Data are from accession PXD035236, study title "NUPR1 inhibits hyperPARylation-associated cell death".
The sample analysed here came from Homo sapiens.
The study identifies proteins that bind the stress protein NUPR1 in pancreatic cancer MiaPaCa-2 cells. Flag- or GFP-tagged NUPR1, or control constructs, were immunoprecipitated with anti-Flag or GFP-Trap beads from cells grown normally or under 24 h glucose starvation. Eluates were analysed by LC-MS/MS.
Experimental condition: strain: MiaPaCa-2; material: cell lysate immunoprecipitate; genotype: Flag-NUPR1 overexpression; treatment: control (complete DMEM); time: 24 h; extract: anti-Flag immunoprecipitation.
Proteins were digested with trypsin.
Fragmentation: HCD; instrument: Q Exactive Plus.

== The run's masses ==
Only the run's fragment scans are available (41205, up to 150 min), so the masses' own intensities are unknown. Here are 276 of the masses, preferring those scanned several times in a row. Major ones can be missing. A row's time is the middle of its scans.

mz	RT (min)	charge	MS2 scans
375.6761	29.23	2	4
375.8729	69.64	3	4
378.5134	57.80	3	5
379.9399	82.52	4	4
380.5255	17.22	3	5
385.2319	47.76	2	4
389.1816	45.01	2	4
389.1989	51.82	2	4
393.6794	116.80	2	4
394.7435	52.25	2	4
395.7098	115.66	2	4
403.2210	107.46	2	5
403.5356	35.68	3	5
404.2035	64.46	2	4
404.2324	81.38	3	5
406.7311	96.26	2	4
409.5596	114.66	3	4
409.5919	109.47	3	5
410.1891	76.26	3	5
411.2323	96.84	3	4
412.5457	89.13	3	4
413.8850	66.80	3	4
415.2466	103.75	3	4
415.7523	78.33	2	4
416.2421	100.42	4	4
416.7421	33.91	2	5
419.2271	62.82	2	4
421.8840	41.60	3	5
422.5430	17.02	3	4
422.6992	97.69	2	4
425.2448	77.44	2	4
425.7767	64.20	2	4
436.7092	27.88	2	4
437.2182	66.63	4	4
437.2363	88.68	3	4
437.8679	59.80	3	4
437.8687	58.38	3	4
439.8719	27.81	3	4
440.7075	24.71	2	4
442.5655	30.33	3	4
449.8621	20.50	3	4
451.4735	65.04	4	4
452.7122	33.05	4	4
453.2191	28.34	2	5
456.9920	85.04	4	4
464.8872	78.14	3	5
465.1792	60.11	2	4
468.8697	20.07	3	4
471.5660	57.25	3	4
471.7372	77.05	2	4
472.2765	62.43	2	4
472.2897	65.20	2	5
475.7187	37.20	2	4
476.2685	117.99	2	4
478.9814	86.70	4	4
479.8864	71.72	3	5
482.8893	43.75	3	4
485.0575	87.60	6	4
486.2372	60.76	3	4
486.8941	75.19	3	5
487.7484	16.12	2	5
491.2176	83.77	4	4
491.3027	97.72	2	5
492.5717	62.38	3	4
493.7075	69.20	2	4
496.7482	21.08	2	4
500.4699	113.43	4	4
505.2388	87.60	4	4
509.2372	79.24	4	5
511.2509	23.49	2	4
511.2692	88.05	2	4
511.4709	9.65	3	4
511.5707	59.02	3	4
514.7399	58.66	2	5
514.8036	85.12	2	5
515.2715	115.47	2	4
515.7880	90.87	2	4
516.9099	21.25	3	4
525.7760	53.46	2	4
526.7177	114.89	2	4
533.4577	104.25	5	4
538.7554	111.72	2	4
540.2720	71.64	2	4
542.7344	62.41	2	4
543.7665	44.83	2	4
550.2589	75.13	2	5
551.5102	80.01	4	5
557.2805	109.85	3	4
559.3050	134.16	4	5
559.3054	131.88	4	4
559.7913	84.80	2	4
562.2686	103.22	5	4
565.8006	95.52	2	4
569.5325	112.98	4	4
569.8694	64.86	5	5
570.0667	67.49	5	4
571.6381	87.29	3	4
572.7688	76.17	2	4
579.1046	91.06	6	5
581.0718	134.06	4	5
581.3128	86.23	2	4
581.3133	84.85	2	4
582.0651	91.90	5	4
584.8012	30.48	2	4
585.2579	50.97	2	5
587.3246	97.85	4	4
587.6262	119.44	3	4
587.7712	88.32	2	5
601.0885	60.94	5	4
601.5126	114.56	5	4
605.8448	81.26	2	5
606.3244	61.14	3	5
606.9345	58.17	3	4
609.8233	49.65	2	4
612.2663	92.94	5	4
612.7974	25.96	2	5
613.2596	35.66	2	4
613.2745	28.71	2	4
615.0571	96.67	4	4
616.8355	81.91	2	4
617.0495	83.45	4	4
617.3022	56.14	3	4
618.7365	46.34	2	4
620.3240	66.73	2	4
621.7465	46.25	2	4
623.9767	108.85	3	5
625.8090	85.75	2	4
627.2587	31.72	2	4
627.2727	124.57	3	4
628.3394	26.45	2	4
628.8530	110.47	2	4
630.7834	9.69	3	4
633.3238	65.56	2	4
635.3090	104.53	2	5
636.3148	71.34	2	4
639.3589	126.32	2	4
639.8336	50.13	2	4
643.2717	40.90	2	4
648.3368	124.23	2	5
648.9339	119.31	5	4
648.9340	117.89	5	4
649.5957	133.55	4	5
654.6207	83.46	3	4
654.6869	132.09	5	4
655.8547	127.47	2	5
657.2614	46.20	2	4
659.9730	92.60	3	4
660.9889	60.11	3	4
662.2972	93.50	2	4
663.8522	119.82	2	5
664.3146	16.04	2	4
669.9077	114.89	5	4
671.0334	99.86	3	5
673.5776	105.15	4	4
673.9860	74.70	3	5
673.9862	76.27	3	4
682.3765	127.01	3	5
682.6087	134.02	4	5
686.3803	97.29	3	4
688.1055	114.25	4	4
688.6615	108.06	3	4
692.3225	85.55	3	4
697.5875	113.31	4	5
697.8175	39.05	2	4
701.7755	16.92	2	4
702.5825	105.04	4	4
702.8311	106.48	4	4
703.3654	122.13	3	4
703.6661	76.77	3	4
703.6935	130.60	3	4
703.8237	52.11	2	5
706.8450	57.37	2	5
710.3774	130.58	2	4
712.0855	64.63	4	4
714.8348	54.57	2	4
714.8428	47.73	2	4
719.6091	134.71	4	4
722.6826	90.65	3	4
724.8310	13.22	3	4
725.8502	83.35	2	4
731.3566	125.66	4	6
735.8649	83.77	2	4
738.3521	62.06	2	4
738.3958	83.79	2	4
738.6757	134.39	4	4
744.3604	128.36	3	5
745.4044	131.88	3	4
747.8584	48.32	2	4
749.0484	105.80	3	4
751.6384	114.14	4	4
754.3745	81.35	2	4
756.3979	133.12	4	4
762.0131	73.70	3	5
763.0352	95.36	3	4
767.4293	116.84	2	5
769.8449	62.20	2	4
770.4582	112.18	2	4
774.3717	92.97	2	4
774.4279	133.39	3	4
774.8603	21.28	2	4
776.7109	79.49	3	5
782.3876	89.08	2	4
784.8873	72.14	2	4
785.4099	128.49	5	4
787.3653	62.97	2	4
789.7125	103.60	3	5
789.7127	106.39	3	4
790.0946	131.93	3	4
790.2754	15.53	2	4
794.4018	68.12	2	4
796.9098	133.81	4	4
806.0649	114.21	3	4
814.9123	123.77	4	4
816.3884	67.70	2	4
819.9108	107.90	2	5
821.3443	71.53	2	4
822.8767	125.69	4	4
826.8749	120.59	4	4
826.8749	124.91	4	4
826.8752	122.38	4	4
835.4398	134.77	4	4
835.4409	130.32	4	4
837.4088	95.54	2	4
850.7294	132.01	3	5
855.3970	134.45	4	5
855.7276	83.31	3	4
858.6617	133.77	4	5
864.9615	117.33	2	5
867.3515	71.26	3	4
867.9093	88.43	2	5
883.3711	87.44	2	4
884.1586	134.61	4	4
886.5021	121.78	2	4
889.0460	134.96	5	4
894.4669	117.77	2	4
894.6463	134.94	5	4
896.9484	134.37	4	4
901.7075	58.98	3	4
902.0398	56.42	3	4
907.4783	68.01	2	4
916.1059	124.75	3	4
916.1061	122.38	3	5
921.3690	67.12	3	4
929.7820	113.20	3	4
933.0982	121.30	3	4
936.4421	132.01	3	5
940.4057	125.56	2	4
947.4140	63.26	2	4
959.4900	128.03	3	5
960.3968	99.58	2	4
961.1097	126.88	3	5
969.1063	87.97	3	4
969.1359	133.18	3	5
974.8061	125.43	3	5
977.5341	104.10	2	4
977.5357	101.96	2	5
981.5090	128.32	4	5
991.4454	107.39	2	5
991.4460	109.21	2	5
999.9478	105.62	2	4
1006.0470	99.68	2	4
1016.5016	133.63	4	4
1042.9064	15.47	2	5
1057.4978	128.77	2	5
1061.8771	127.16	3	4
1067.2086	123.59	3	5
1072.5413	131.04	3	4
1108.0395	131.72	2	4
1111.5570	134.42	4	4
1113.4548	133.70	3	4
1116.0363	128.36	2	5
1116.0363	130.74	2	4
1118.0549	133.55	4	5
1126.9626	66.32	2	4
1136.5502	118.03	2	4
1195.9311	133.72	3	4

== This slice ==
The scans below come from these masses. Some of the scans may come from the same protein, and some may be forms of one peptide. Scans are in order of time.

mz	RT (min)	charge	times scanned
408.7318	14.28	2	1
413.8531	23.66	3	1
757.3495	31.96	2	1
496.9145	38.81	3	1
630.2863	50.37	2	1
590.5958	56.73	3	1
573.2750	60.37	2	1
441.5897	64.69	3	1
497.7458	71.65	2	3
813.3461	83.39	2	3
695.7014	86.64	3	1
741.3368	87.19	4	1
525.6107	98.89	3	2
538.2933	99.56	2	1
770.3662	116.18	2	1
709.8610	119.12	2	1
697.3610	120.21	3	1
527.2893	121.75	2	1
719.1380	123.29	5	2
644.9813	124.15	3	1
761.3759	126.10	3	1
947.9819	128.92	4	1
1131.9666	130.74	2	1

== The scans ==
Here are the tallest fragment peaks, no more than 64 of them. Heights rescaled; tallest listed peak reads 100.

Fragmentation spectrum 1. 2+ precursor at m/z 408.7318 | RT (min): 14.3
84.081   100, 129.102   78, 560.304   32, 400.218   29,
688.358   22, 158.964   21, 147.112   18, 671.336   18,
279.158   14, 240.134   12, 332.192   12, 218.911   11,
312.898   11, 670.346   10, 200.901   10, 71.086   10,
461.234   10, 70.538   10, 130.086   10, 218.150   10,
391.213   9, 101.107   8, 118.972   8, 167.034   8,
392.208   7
Likeliest peptide: KQVENAK 0.99
Marked peaks: 84.081 (K-NH3 immonium) | 101.107 (a1) | 129.102 (y1-H2O) | 130.086 (y1-NH3) | 147.112 (y1) | 218.150 (y2) | 240.134 (b2-NH3) | 332.192 (y3) | 400.218 (precursor-NH3++) | 461.234 (y4) | 560.304 (y5) | 670.346 (b6) | 671.336 (y6-NH3) | 688.358 (y6)

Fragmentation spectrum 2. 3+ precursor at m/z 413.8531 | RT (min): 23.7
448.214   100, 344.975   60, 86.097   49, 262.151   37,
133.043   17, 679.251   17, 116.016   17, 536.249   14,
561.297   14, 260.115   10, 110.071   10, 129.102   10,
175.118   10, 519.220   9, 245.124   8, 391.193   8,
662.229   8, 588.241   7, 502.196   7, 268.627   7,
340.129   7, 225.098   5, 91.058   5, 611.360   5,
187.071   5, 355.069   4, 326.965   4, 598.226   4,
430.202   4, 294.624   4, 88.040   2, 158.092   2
Likeliest peptide: KM[Oxidation]ENC[Carbamidomethyl]LGESR 0.99
Marked peaks: 86.097 (L/I immonium) | 133.043 (C(cam) immonium) | 158.092 (y1-NH3) | 175.118 (y1) | 187.071 (GE internal) | 245.124 (y2-NH3) | 260.115 (b4++) | 262.151 (y2) | 340.129 (b5++) | 391.193 (y3) | 430.202 (y4-H2O) | 448.214 (y4) | 502.196 (b4-NH3) | 519.220 (b4) | 561.297 (y5) | 662.229 (b5-NH3) | 679.251 (b5)

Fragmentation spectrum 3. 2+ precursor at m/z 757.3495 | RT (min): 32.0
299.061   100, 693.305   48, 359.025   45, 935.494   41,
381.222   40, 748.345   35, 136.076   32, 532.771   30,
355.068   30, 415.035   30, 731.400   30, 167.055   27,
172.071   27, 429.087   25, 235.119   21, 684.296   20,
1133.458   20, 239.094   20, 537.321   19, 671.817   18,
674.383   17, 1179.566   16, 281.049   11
Likeliest peptide: GNYDEGFGHRPHK 0.99
Marked peaks: 136.076 (Y immonium) | 172.071 (b2) | 235.119 (PH internal) | 381.222 (y3) | 532.771 (y9++) | 537.321 (y4) | 671.817 (y11++) | 674.383 (y5) | 684.296 (b12++) | 731.400 (y6) | 748.345 (precursor-H2O++) | 935.494 (y8) | 1133.458 (b10) | 1179.566 (y10)

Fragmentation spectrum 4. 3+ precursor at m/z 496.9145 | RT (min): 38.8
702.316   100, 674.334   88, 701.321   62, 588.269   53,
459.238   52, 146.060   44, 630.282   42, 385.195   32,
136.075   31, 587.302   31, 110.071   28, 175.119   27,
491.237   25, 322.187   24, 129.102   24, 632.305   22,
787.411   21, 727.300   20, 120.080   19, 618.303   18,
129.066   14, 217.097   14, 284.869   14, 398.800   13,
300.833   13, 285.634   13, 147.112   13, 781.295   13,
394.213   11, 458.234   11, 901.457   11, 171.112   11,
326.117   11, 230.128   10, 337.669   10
Likeliest peptide: RSNTENLSQHFR 0.99
Marked peaks: 110.071 (H immonium) | 120.080 (F immonium) | 175.119 (y1) | 230.128 (y3++) | 285.634 (b5-H2O++) | 322.187 (y2) | 337.669 (y5++) | 394.213 (y6++) | 459.238 (b4) | 491.237 (precursor-NH3+++) | 587.302 (y4) | 588.269 (b5) | 674.334 (y5) | 702.316 (b6) | 787.411 (y6) | 901.457 (y7)

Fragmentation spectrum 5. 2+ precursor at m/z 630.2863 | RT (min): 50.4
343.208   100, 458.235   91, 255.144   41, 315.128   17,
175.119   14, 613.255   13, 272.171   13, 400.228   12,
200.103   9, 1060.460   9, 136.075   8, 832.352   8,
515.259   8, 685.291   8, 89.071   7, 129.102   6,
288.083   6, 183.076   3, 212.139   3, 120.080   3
Likeliest peptide: AQDLFGDDHNK 0.90
Marked peaks: 120.080 (F immonium) | 129.102 (y1-H2O) | 183.076 (b2-NH3) | 200.103 (b2) | 315.128 (b3) | 685.291 (y6) | 832.352 (y7) | 1060.460 (y9)

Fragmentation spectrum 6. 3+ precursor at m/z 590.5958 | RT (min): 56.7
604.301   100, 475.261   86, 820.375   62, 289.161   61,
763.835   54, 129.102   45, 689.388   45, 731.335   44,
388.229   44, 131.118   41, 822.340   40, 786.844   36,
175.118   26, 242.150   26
Likeliest peptide: KGWSM[Oxidation]SEQSEESVGGR 0.90
Marked peaks: 175.118 (y1) | 289.161 (y3) | 388.229 (y4) | 475.261 (y5) | 604.301 (y6) | 820.375 (y8) | 822.340 (b7)

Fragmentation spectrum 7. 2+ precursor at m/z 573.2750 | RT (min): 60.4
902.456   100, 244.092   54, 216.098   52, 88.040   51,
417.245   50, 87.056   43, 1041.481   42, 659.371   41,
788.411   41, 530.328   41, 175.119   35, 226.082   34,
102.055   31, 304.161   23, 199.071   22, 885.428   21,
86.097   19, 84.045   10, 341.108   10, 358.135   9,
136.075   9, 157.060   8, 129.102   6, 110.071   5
Likeliest peptide: NENEEILER 0.99
Marked peaks: 84.045 (E-H2O immonium) | 86.097 (L/I immonium) | 87.056 (a1) | 102.055 (E immonium) | 175.119 (y1) | 216.098 (a2) | 226.082 (b2-H2O) | 244.092 (b2) | 304.161 (y2) | 341.108 (b3-NH3) | 358.135 (b3) | 417.245 (y3) | 530.328 (y4) | 659.371 (y5) | 788.411 (y6) | 885.428 (y7-NH3) | 902.456 (y7)

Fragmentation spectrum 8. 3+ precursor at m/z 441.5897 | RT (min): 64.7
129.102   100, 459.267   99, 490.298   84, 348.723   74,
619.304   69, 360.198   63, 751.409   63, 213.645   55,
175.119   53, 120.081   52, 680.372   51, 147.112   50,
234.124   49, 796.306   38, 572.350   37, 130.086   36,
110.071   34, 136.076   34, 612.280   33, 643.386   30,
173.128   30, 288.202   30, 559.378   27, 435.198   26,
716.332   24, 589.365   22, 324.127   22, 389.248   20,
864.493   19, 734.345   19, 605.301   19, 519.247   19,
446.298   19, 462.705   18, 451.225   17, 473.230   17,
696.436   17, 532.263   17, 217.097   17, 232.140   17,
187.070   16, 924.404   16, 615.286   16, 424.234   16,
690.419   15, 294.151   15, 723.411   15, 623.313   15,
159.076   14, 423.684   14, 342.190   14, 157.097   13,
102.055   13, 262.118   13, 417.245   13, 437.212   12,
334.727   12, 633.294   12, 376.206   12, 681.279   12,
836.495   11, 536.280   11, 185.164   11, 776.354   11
Likeliest peptide: LRSPPEALVQGR 0.99
Marked peaks: 102.055 (E immonium) | 175.119 (y1) | 232.140 (y2) | 342.190 (y3-H2O) | 360.198 (y3) | 376.206 (b7++) | 424.234 (b8-NH3++) | 459.267 (y4) | 572.350 (y5) | 643.386 (y6) | 680.372 (b6) | 723.411 (a7) | 751.409 (b7) | 836.495 (a8) | 864.493 (b8)

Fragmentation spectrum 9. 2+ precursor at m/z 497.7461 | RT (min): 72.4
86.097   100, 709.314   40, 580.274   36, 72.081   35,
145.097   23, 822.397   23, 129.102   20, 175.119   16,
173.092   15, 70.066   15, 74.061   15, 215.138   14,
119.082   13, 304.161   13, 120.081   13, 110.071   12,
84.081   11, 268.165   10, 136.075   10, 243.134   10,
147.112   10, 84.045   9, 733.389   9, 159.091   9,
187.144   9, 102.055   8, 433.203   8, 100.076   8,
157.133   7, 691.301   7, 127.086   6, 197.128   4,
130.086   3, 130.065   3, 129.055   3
Likeliest peptide: ATLEFEER 0.99
Marked peaks: 74.061 (T immonium) | 84.045 (E-H2O immonium) | 86.097 (L/I immonium) | 102.055 (E immonium) | 120.081 (F immonium) | 145.097 (a2) | 173.092 (b2) | 175.119 (y1) | 187.144 (TL-CO internal) | 197.128 (TL-H2O internal) | 215.138 (TL internal) | 243.134 (LE internal) | 268.165 (b3-H2O) | 304.161 (y2) | 433.203 (y3) | 580.274 (y4) | 691.301 (y5-H2O) | 709.314 (y5) | 822.397 (y6)

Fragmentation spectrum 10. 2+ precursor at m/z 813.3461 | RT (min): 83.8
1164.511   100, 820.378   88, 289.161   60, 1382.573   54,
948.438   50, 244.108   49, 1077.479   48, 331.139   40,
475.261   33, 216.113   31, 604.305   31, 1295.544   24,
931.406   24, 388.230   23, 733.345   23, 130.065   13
Against scan 6, this peptide measures about 144.09 Da lighter. The peaks in common include that scan's y3, y4, y5, y6 and y8.
Likeliest peptide: GWSMSEQSEESVGGR 0.99
Marked peaks: 216.113 (a2) | 244.108 (b2) | 289.161 (y3) | 331.139 (b3) | 388.230 (y4) | 475.261 (y5) | 604.305 (y6) | 733.345 (y7) | 820.378 (y8) | 931.406 (y9-NH3) | 948.438 (y9) | 1077.479 (y10) | 1164.511 (y11) | 1295.544 (y12) | 1382.573 (y13)

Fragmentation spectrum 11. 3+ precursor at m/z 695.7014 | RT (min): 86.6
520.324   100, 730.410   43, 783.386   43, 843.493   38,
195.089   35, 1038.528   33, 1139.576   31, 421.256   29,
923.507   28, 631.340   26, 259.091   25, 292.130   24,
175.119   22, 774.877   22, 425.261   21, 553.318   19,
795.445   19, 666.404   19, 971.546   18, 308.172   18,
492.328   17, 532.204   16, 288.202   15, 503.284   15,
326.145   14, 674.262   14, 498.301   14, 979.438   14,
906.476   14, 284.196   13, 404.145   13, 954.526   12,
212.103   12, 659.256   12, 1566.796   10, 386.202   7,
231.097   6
Likeliest peptide: HGLLVPNNTTDQELQHIR 0.99
Marked peaks: 175.119 (y1) | 195.089 (b2) | 212.103 (PN internal) | 284.196 (GLL internal) | 288.202 (y2) | 308.172 (b3) | 326.145 (PNN internal) | 421.256 (b4) | 425.261 (y3) | 492.328 (a5) | 520.324 (b5) | 553.318 (y4) | 666.404 (y5) | 774.877 (y13-NH3++) | 783.386 (y13++) | 795.445 (y6) | 906.476 (y7-NH3) | 923.507 (y7) | 1038.528 (y8) | 1139.576 (y9)

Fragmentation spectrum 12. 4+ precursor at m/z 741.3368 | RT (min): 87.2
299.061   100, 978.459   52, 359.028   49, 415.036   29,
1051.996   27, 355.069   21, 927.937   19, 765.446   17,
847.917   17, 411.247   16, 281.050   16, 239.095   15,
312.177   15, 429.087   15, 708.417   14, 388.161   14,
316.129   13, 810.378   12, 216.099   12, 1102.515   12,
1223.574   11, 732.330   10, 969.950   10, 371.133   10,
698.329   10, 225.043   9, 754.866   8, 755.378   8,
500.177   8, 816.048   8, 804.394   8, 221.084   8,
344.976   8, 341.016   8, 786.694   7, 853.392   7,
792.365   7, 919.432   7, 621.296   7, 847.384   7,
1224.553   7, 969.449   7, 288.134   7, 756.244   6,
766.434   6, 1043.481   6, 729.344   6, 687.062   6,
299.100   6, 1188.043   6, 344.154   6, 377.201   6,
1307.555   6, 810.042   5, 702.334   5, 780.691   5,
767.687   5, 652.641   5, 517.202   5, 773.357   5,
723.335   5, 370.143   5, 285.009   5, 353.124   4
Likeliest peptide: SNWEAGNTFTC[Carbamidomethyl]SVLHEGLHNH[Carbamidomethyl]HTEK 0.15; or SNWEAGNTFTC[Carbamidomethyl]SVLHEGLHNHH[Carbamidomethyl]TEK 0.15; or SNWEAGNTFTC[Carbamidomethyl]SVLHEGLH[Carbamidomethyl]NHHTEK 0.15; or SNWEAGNTFTC[Carbamidomethyl]SVLH[Carbamidomethyl]EGLHNHHTEK 0.15; or other 0.40
Too few site-determining ions to place the modification firmly.
Marked peaks (best match): 344.154 (AGNT internal) | 371.133 (b3-NH3) | 377.201 (y3) | 388.161 (b3) | 500.177 (b4-NH3) | 517.202 (b4) | 621.296 (y10-NH3++) | 652.641 (y16+++) | 698.329 (y11++) | 754.866 (y12++) | 773.357 (y19+++) | 792.365 (y20+++) | 804.394 (y13++) | 816.048 (y21+++) | 847.917 (y14++) | 919.432 (y15-NH3++) | 927.937 (y15++) | 969.449 (y16-H2O++) | 969.950 (y16-NH3++) | 978.459 (y16++) | 1043.481 (y17-NH3++) | 1051.996 (y17++) | 1102.515 (y18++) | 1188.043 (y20++) | 1223.574 (y21++)

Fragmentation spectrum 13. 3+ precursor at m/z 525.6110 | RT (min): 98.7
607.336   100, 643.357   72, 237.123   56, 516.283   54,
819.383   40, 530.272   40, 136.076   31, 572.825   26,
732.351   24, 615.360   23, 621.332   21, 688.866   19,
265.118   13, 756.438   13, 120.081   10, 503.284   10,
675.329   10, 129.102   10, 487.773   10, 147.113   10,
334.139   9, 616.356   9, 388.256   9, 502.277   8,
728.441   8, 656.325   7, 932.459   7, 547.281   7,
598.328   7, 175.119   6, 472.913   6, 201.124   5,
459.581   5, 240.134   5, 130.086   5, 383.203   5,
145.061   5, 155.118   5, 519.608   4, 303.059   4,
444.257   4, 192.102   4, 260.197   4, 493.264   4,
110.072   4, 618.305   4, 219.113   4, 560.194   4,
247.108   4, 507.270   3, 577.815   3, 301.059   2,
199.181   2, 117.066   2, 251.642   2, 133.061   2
Likeliest peptide: REPFLLSGGDDGALK 0.99
Marked peaks: 120.081 (F immonium) | 129.102 (y1-H2O) | 130.086 (y1-NH3) | 147.113 (y1) | 192.102 (b3++) | 260.197 (y2) | 383.203 (b3) | 388.256 (y4) | 502.277 (a4) | 503.284 (y5) | 519.608 (precursor-H2O+++) | 530.272 (b4) | 615.360 (a5) | 618.305 (y6) | 643.357 (b5) | 675.329 (y7) | 728.441 (a6) | 732.351 (y8) | 756.438 (b6) | 819.383 (y9) | 932.459 (y10)

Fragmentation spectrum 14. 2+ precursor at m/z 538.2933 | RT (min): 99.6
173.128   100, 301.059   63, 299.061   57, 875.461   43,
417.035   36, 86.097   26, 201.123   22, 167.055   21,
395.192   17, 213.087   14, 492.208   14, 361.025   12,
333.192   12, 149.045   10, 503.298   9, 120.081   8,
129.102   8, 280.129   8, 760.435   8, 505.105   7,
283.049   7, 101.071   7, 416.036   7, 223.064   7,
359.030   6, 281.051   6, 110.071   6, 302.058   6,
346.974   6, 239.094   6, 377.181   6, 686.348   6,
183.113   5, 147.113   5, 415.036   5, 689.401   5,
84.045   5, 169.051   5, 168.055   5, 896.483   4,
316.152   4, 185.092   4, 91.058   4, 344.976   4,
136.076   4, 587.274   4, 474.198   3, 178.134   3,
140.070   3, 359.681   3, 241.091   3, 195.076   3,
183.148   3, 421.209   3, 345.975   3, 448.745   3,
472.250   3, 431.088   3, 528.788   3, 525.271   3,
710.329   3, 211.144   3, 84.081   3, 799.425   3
Likeliest peptide: SLDNIWISK 0.90
Marked peaks: 84.081 (K-NH3 immonium) | 86.097 (L/I immonium) | 129.102 (y1-H2O) | 147.113 (y1) | 173.128 (a2) | 183.113 (b2-H2O) | 201.123 (b2) | 316.152 (b3) | 525.271 (b5-H2O) | 760.435 (y6) | 875.461 (y7)

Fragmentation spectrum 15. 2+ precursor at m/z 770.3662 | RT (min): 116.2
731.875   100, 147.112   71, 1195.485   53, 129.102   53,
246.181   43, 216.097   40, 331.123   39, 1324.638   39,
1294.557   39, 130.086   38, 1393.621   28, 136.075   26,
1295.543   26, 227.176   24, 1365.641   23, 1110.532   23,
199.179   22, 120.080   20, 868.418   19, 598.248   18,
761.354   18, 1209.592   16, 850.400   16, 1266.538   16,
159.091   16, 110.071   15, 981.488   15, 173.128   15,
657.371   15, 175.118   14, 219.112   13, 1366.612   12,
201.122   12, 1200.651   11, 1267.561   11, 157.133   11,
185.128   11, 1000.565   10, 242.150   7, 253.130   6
Likeliest peptide: SQDVELWEGEVVK with a sodium ion in place of a proton (+21.982 Da) (unlocalised) 0.90
Marked peaks: 129.102 (y1-H2O) | 130.086 (y1-NH3) | 147.112 (y1) | 159.091 (W immonium) | 216.097 (b2) | 246.181 (y2) | 331.123 (b3) | 761.354 (precursor-H2O++) | 850.400 (y7-H2O) | 868.418 (y7) | 981.488 (y8) | 1110.532 (y9) | 1195.485 (b10) | 1209.592 (y10) | 1294.557 (b11) | 1324.638 (y11) | 1393.621 (b12)

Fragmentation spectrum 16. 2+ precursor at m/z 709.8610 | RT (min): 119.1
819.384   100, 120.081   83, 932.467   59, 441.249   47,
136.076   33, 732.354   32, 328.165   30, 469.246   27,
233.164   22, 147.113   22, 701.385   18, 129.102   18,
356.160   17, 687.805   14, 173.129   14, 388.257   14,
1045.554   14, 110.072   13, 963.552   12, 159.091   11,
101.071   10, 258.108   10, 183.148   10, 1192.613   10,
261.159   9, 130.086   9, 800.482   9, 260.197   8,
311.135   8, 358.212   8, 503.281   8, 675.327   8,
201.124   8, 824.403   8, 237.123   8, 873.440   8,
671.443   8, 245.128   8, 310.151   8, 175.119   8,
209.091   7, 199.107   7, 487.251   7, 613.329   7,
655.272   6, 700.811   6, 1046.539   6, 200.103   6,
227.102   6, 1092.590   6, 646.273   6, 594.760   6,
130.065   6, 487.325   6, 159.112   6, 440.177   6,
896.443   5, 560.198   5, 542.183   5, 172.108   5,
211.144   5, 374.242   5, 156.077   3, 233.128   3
Against scan 13, this peptide measures about 156.10 Da lighter. The peaks in common include that scan's y1, y2, y4, y5, y7, y8, y9 and y10. Moved by the same mass: scan 13's b3 to 227.102 (b2 here), b5 to 487.251 (b4 here).
Likeliest peptide: EPFLLSGGDDGALK 0.99
Marked peaks: 120.081 (F immonium) | 129.102 (y1-H2O) | 130.086 (y1-NH3) | 147.113 (y1) | 173.129 (LS-CO internal) | 199.107 (a2) | 201.124 (LS internal) | 209.091 (b2-H2O) | 227.102 (b2) | 233.164 (FL-CO internal) | 245.128 (PF internal) | 260.197 (y2) | 261.159 (FL internal) | 356.160 (b3-H2O) | 358.212 (PFL internal) | 388.257 (y4) | 469.246 (b4-H2O) | 487.251 (b4) | 503.281 (y5) | 675.327 (y7) | 732.354 (y8) | 819.384 (y9) | 932.467 (y10) | 1045.554 (y11) | 1192.613 (y12)
Further peaks fit a co-eluting peptide: QAQEYEALLNIK (2+, m/z 710.38): 200.103 (b2) | 374.242 (y3) | 487.325 (y4) | 671.443 (y6) | 800.482 (y7) | 963.552 (y8) | 1092.590 (y9)

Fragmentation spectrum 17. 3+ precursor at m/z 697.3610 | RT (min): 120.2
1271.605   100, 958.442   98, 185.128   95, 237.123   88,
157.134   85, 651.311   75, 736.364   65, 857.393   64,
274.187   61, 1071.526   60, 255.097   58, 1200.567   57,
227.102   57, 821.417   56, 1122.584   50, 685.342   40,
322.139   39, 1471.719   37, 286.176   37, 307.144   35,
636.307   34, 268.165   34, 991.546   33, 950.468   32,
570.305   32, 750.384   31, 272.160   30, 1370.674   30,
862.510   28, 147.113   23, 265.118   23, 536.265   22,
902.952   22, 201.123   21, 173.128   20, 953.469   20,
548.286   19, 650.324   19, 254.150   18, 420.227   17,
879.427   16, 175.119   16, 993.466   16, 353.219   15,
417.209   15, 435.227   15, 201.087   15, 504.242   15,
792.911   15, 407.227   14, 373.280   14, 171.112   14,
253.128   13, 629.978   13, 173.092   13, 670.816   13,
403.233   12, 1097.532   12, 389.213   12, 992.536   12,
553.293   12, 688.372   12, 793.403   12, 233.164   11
Likeliest peptide: LATYGITVAELTGDHQLC[Carbamidomethyl]K 0.99
Marked peaks: 147.113 (y1) | 157.134 (a2) | 171.112 (GI internal) | 173.092 (AT internal) | 173.128 (TV-CO internal) | 185.128 (b2) | 201.087 (AE internal) | 201.123 (TV internal) | 237.123 (TY-CO internal) | 254.150 (GIT-H2O internal) | 265.118 (TY internal) | 268.165 (b3-H2O) | 272.160 (GIT internal) | 286.176 (b3) | 307.144 (y2) | 322.139 (TYG internal) | 420.227 (y3) | 435.227 (TYGI internal) | 536.265 (y9++) | 548.286 (y4) | 636.307 (y11++) | 685.342 (y5) | 736.364 (y13++) | 792.911 (y14++) | 821.417 (y15++) | 857.393 (y7) | 902.952 (y16++) | 953.469 (y17++) | 958.442 (y8) | 1071.526 (y9) | 1200.567 (y10) | 1271.605 (y11) | 1370.674 (y12) | 1471.719 (y13)

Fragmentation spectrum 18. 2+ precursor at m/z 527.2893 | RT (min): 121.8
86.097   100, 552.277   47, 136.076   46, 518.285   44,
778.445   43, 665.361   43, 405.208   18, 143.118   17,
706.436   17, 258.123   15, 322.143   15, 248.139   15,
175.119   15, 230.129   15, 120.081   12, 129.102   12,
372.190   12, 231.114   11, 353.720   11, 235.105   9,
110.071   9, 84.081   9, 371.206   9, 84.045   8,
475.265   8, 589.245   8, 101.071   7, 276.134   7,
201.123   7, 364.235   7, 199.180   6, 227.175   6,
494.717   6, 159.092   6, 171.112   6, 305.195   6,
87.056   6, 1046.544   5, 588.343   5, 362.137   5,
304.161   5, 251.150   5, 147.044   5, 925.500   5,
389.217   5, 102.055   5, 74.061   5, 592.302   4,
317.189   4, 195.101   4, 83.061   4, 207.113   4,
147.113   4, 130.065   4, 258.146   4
Likeliest peptide: QFLLFTER 0.99
Marked peaks: 74.061 (T immonium) | 84.045 (E-H2O immonium) | 86.097 (L/I immonium) | 101.071 (a1) | 102.055 (E immonium) | 120.081 (F immonium) | 175.119 (y1) | 199.180 (LL-CO internal) | 227.175 (LL internal) | 248.139 (a2) | 258.123 (b2-H2O) | 276.134 (b2) | 304.161 (y2) | 371.206 (b3-H2O) | 372.190 (b3-NH3) | 389.217 (b3) | 405.208 (y3) | 518.285 (precursor-H2O++) | 552.277 (y4) | 665.361 (y5) | 778.445 (y6)

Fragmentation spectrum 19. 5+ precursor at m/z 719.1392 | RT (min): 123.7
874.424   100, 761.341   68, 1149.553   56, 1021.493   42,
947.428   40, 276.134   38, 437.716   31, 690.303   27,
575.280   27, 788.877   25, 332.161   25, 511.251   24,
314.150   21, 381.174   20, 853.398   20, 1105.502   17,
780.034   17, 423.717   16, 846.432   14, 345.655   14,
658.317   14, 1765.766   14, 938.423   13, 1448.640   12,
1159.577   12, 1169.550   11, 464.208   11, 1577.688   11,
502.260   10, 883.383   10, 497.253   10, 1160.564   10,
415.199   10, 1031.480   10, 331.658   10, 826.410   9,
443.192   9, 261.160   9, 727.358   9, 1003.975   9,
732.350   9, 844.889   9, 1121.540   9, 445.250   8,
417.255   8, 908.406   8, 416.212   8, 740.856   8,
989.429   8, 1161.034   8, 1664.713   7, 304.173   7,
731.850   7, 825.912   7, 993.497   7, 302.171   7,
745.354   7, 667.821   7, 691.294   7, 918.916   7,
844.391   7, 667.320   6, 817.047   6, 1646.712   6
Likeliest peptide: FRC[Carbamidomethyl]PEALFQPC[Carbamidomethyl]FLGM[Oxidation]ESC[Carbamidomethyl]GIHKTTFN[Deamidated]SIVK 0.45; or FRC[Carbamidomethyl]PEALFQPC[Carbamidomethyl]FLGM[Oxidation]ESC[Carbamidomethyl]GIHKTTFNSIVK at M+1 0.10; or other 0.45
The extra dalton could be deamidation or an isotope peak.
Marked peaks (best match): 261.160 (LF internal) | 276.134 (FQ internal) | 345.655 (b5++) | 381.174 (b6++) | 437.716 (b7++) | 464.208 (b3) | 511.251 (b8++) | 575.280 (b9++) | 690.303 (b5) | 761.341 (b6) | 846.432 (a7) | 853.398 (b14-H2O++) | 874.424 (b7) | 993.497 (a8) | 1021.493 (b8) | 1149.553 (b9)

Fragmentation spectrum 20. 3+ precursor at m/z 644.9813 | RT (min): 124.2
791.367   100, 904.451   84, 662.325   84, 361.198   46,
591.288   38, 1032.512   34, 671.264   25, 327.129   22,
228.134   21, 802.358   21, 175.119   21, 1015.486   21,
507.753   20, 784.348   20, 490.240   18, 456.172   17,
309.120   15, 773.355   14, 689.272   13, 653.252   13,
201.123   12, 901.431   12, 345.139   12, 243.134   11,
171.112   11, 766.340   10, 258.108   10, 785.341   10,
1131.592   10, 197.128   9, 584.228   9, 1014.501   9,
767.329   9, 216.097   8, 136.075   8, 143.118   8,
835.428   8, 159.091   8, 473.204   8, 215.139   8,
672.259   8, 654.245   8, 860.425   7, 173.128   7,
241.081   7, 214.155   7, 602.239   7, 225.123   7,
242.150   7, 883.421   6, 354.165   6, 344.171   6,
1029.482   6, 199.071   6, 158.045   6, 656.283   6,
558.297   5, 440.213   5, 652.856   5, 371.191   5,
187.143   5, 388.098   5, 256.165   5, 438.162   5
Likeliest peptide: ESQEQSLVQLEATEWR 0.99
Marked peaks: 159.091 (W immonium) | 173.128 (SL-CO internal) | 175.119 (y1) | 199.071 (b2-H2O) | 201.123 (SL internal) | 214.155 (QL-CO internal) | 215.139 (LE-CO internal) | 216.097 (SQ internal) | 225.123 (LE-H2O internal) | 228.134 (VQ internal) | 242.150 (QL internal) | 243.134 (LE internal) | 258.108 (QE internal) | 327.129 (b3-H2O) | 344.171 (y2-NH3) | 345.139 (b3) | 361.198 (y2) | 371.191 (QLE internal) | 456.172 (b4-H2O) | 490.240 (y3) | 507.753 (y8-H2O++) | 584.228 (b5-H2O) | 591.288 (y4) | 602.239 (b5) | 662.325 (y5) | 671.264 (b6-H2O) | 689.272 (b6) | 773.355 (y6-H2O) | 784.348 (b7-H2O) | 791.367 (y6) | 802.358 (b7) | 883.421 (b8-H2O) | 901.431 (b8) | 904.451 (y7) | 1014.501 (y8-H2O) | 1015.486 (y8-NH3) | 1029.482 (b9) | 1032.512 (y8)

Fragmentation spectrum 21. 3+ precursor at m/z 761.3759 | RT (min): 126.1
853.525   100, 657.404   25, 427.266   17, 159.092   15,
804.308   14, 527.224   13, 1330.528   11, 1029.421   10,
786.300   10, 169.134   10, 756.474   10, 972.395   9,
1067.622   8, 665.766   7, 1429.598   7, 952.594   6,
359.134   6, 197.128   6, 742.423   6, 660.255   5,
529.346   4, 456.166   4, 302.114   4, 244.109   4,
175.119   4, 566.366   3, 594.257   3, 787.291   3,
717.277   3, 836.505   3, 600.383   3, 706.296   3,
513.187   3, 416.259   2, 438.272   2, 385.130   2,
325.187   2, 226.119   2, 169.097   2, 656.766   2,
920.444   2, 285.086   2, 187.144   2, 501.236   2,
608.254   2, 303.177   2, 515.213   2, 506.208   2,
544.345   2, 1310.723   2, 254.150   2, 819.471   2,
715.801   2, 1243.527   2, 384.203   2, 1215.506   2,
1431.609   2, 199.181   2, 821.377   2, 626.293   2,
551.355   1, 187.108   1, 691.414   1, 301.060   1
Likeliest peptide: SC[Carbamidomethyl]HAGFGSPAGWDVPVGALIQR 0.99
Marked peaks: 159.092 (W immonium) | 169.097 (PA internal) | 169.134 (VP-CO internal) | 175.119 (y1) | 197.128 (VP internal) | 226.119 (PAG internal) | 244.109 (GW internal) | 254.150 (PVG internal) | 302.114 (WD internal) | 303.177 (y2) | 325.187 (PVGA internal) | 359.134 (GWD internal) | 385.130 (b3) | 416.259 (y3) | 427.266 (y8++) | 438.272 (PVGAL internal) | 456.166 (b4) | 506.208 (b11-H2O++) | 513.187 (b5) | 515.213 (b11++) | 527.224 (PAGWD internal) | 529.346 (y4) | 551.355 (PVGALI internal) | 600.383 (y5) | 608.254 (b12++) | 626.293 (PAGWDV internal) | 656.766 (b13-H2O++) | 657.404 (y6) | 660.255 (b6) | 665.766 (b13++) | 706.296 (b14-H2O++) | 717.277 (b7) | 756.474 (y7) | 786.300 (b8-H2O) | 804.308 (b8) | 836.505 (y8-NH3) | 853.525 (y8) | 952.594 (y9) | 972.395 (b10) | 1029.421 (b11) | 1067.622 (y10) | 1215.506 (b12) | 1310.723 (y12) | 1330.528 (b13) | 1429.598 (b14)

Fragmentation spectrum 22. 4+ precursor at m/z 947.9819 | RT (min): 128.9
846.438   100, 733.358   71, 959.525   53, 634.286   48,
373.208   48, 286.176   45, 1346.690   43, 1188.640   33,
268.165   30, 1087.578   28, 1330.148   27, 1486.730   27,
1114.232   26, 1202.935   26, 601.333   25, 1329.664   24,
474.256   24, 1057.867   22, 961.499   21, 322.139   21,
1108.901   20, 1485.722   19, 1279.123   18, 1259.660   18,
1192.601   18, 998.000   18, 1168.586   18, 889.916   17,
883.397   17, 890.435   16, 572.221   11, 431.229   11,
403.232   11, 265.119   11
Likeliest peptide: LATYGITVAELTGDHQLC[Carbamidomethyl]KEEISATQIIVC[Carbamidomethyl]TPEK 0.90
Marked peaks: 265.119 (TY internal) | 268.165 (b3-H2O) | 286.176 (b3) | 322.139 (TYG internal) | 373.208 (y3) | 431.229 (b4-H2O) | 474.256 (y4) | 601.333 (b6-H2O) | 634.286 (y5) | 733.358 (y6) | 846.438 (y7) | 959.525 (y8) | 1087.578 (y9) | 1114.232 (y30+++) | 1168.586 (y31+++) | 1188.640 (y10) | 1192.601 (y20++) | 1259.660 (y11) | 1329.664 (y12-NH3) | 1346.690 (y12) | 1485.722 (y26++)

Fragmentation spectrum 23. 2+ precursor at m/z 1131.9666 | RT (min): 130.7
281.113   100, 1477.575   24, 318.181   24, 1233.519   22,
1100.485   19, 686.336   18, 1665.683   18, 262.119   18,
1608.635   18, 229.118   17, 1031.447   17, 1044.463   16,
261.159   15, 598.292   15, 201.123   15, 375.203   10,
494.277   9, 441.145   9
Likeliest peptide: VEAKEESEESDEDMGFGLFD 0.90
Marked peaks: 201.123 (a2) | 229.118 (b2) | 261.159 (LF internal) | 262.119 (GFG internal) | 281.113 (y2) | 318.181 (FGL internal) | 375.203 (GFGL internal) | 598.292 (y5) | 686.336 (b6) | 1031.447 (b9) | 1100.485 (b10-H2O) | 1233.519 (b11) | 1477.575 (b13) | 1608.635 (b14)

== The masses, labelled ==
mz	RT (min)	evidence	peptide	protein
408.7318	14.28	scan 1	KQVENAK	LIMA1
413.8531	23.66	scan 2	KM[Oxidation]ENC[Carbamidomethyl]LGESR	LIMA1
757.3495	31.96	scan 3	GNYDEGFGHRPHK	LIMA1
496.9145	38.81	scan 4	RSNTENLSQHFR	LIMA1
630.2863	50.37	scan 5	AQDLFGDDHNK	MELTF
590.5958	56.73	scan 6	KGWSM[Oxidation]SEQSEESVGGR	LIMA1
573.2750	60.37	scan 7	NENEEILER	LIMA1
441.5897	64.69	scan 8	LRSPPEALVQGR	LIMA1
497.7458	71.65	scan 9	ATLEFEER	SSH2
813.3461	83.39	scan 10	GWSMSEQSEESVGGR	LIMA1
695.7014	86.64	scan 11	HGLLVPNNTTDQELQHIR	EIF6
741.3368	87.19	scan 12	SNWEAGNTFTC[Carbamidomethyl]SVLHEGLHNH[Carbamidomethyl]HTEK (only a guess)	-
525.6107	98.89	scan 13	REPFLLSGGDDGALK	GRWD1
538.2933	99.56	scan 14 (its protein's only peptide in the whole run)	SLDNIWISK	EEPD1 (rests on one peptide)
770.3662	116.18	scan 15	SQDVELWEGEVVK, carrying a sodium ion in place of a proton (+21.982 Da) at an undetermined site	LIMA1
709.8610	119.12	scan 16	EPFLLSGGDDGALK	GRWD1
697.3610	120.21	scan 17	LATYGITVAELTGDHQLC[Carbamidomethyl]K	SNRNP200
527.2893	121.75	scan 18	QFLLFTER	UTP25
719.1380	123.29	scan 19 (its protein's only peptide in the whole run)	FRC[Carbamidomethyl]PEALFQPC[Carbamidomethyl]FLGM[Oxidation]ESC[Carbamidomethyl]GIHKTTFN[Deamidated]SIVK (only a guess)	POTEKP, if the peptide is right (rests on one peptide)
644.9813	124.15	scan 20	ESQEQSLVQLEATEWR	PPP1R18
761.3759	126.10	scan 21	SC[Carbamidomethyl]HAGFGSPAGWDVPVGALIQR	MELTF
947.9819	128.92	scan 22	LATYGITVAELTGDHQLC[Carbamidomethyl]KEEISATQIIVC[Carbamidomethyl]TPEK	SNRNP200
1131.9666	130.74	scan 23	VEAKEESEESDEDMGFGLFD	RPLP0 (or a close relative)

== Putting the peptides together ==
- Scans 1, 2, 3, 4, 6, 7, 8, 10 and 15: 9 peptides of LIM domain and actin-binding protein 1 (LIMA1, Q9UHB6). These scans cover residues 54-65, 130-141, 160-169, 450-462, 469-477, 614-629, 634-640 and 726-738 of its 759 residues.
- Scans 5 and 21: 2 peptides of Melanotransferrin (MELTF, P08582). These scans cover residues 475-496 and 645-655 of its 738 residues.
- Scans 13 and 16: 2 peptides of Glutamate-rich WD repeat-containing protein 1 (GRWD1, Q9BQ67). These scans cover residues 319-333 of its 446 residues.
- Scans 17 and 22: 2 peptides of U5 small nuclear ribonucleoprotein 200 kDa helicase (SNRNP200, O75643). These scans cover residues 559-592 of its 2136 residues.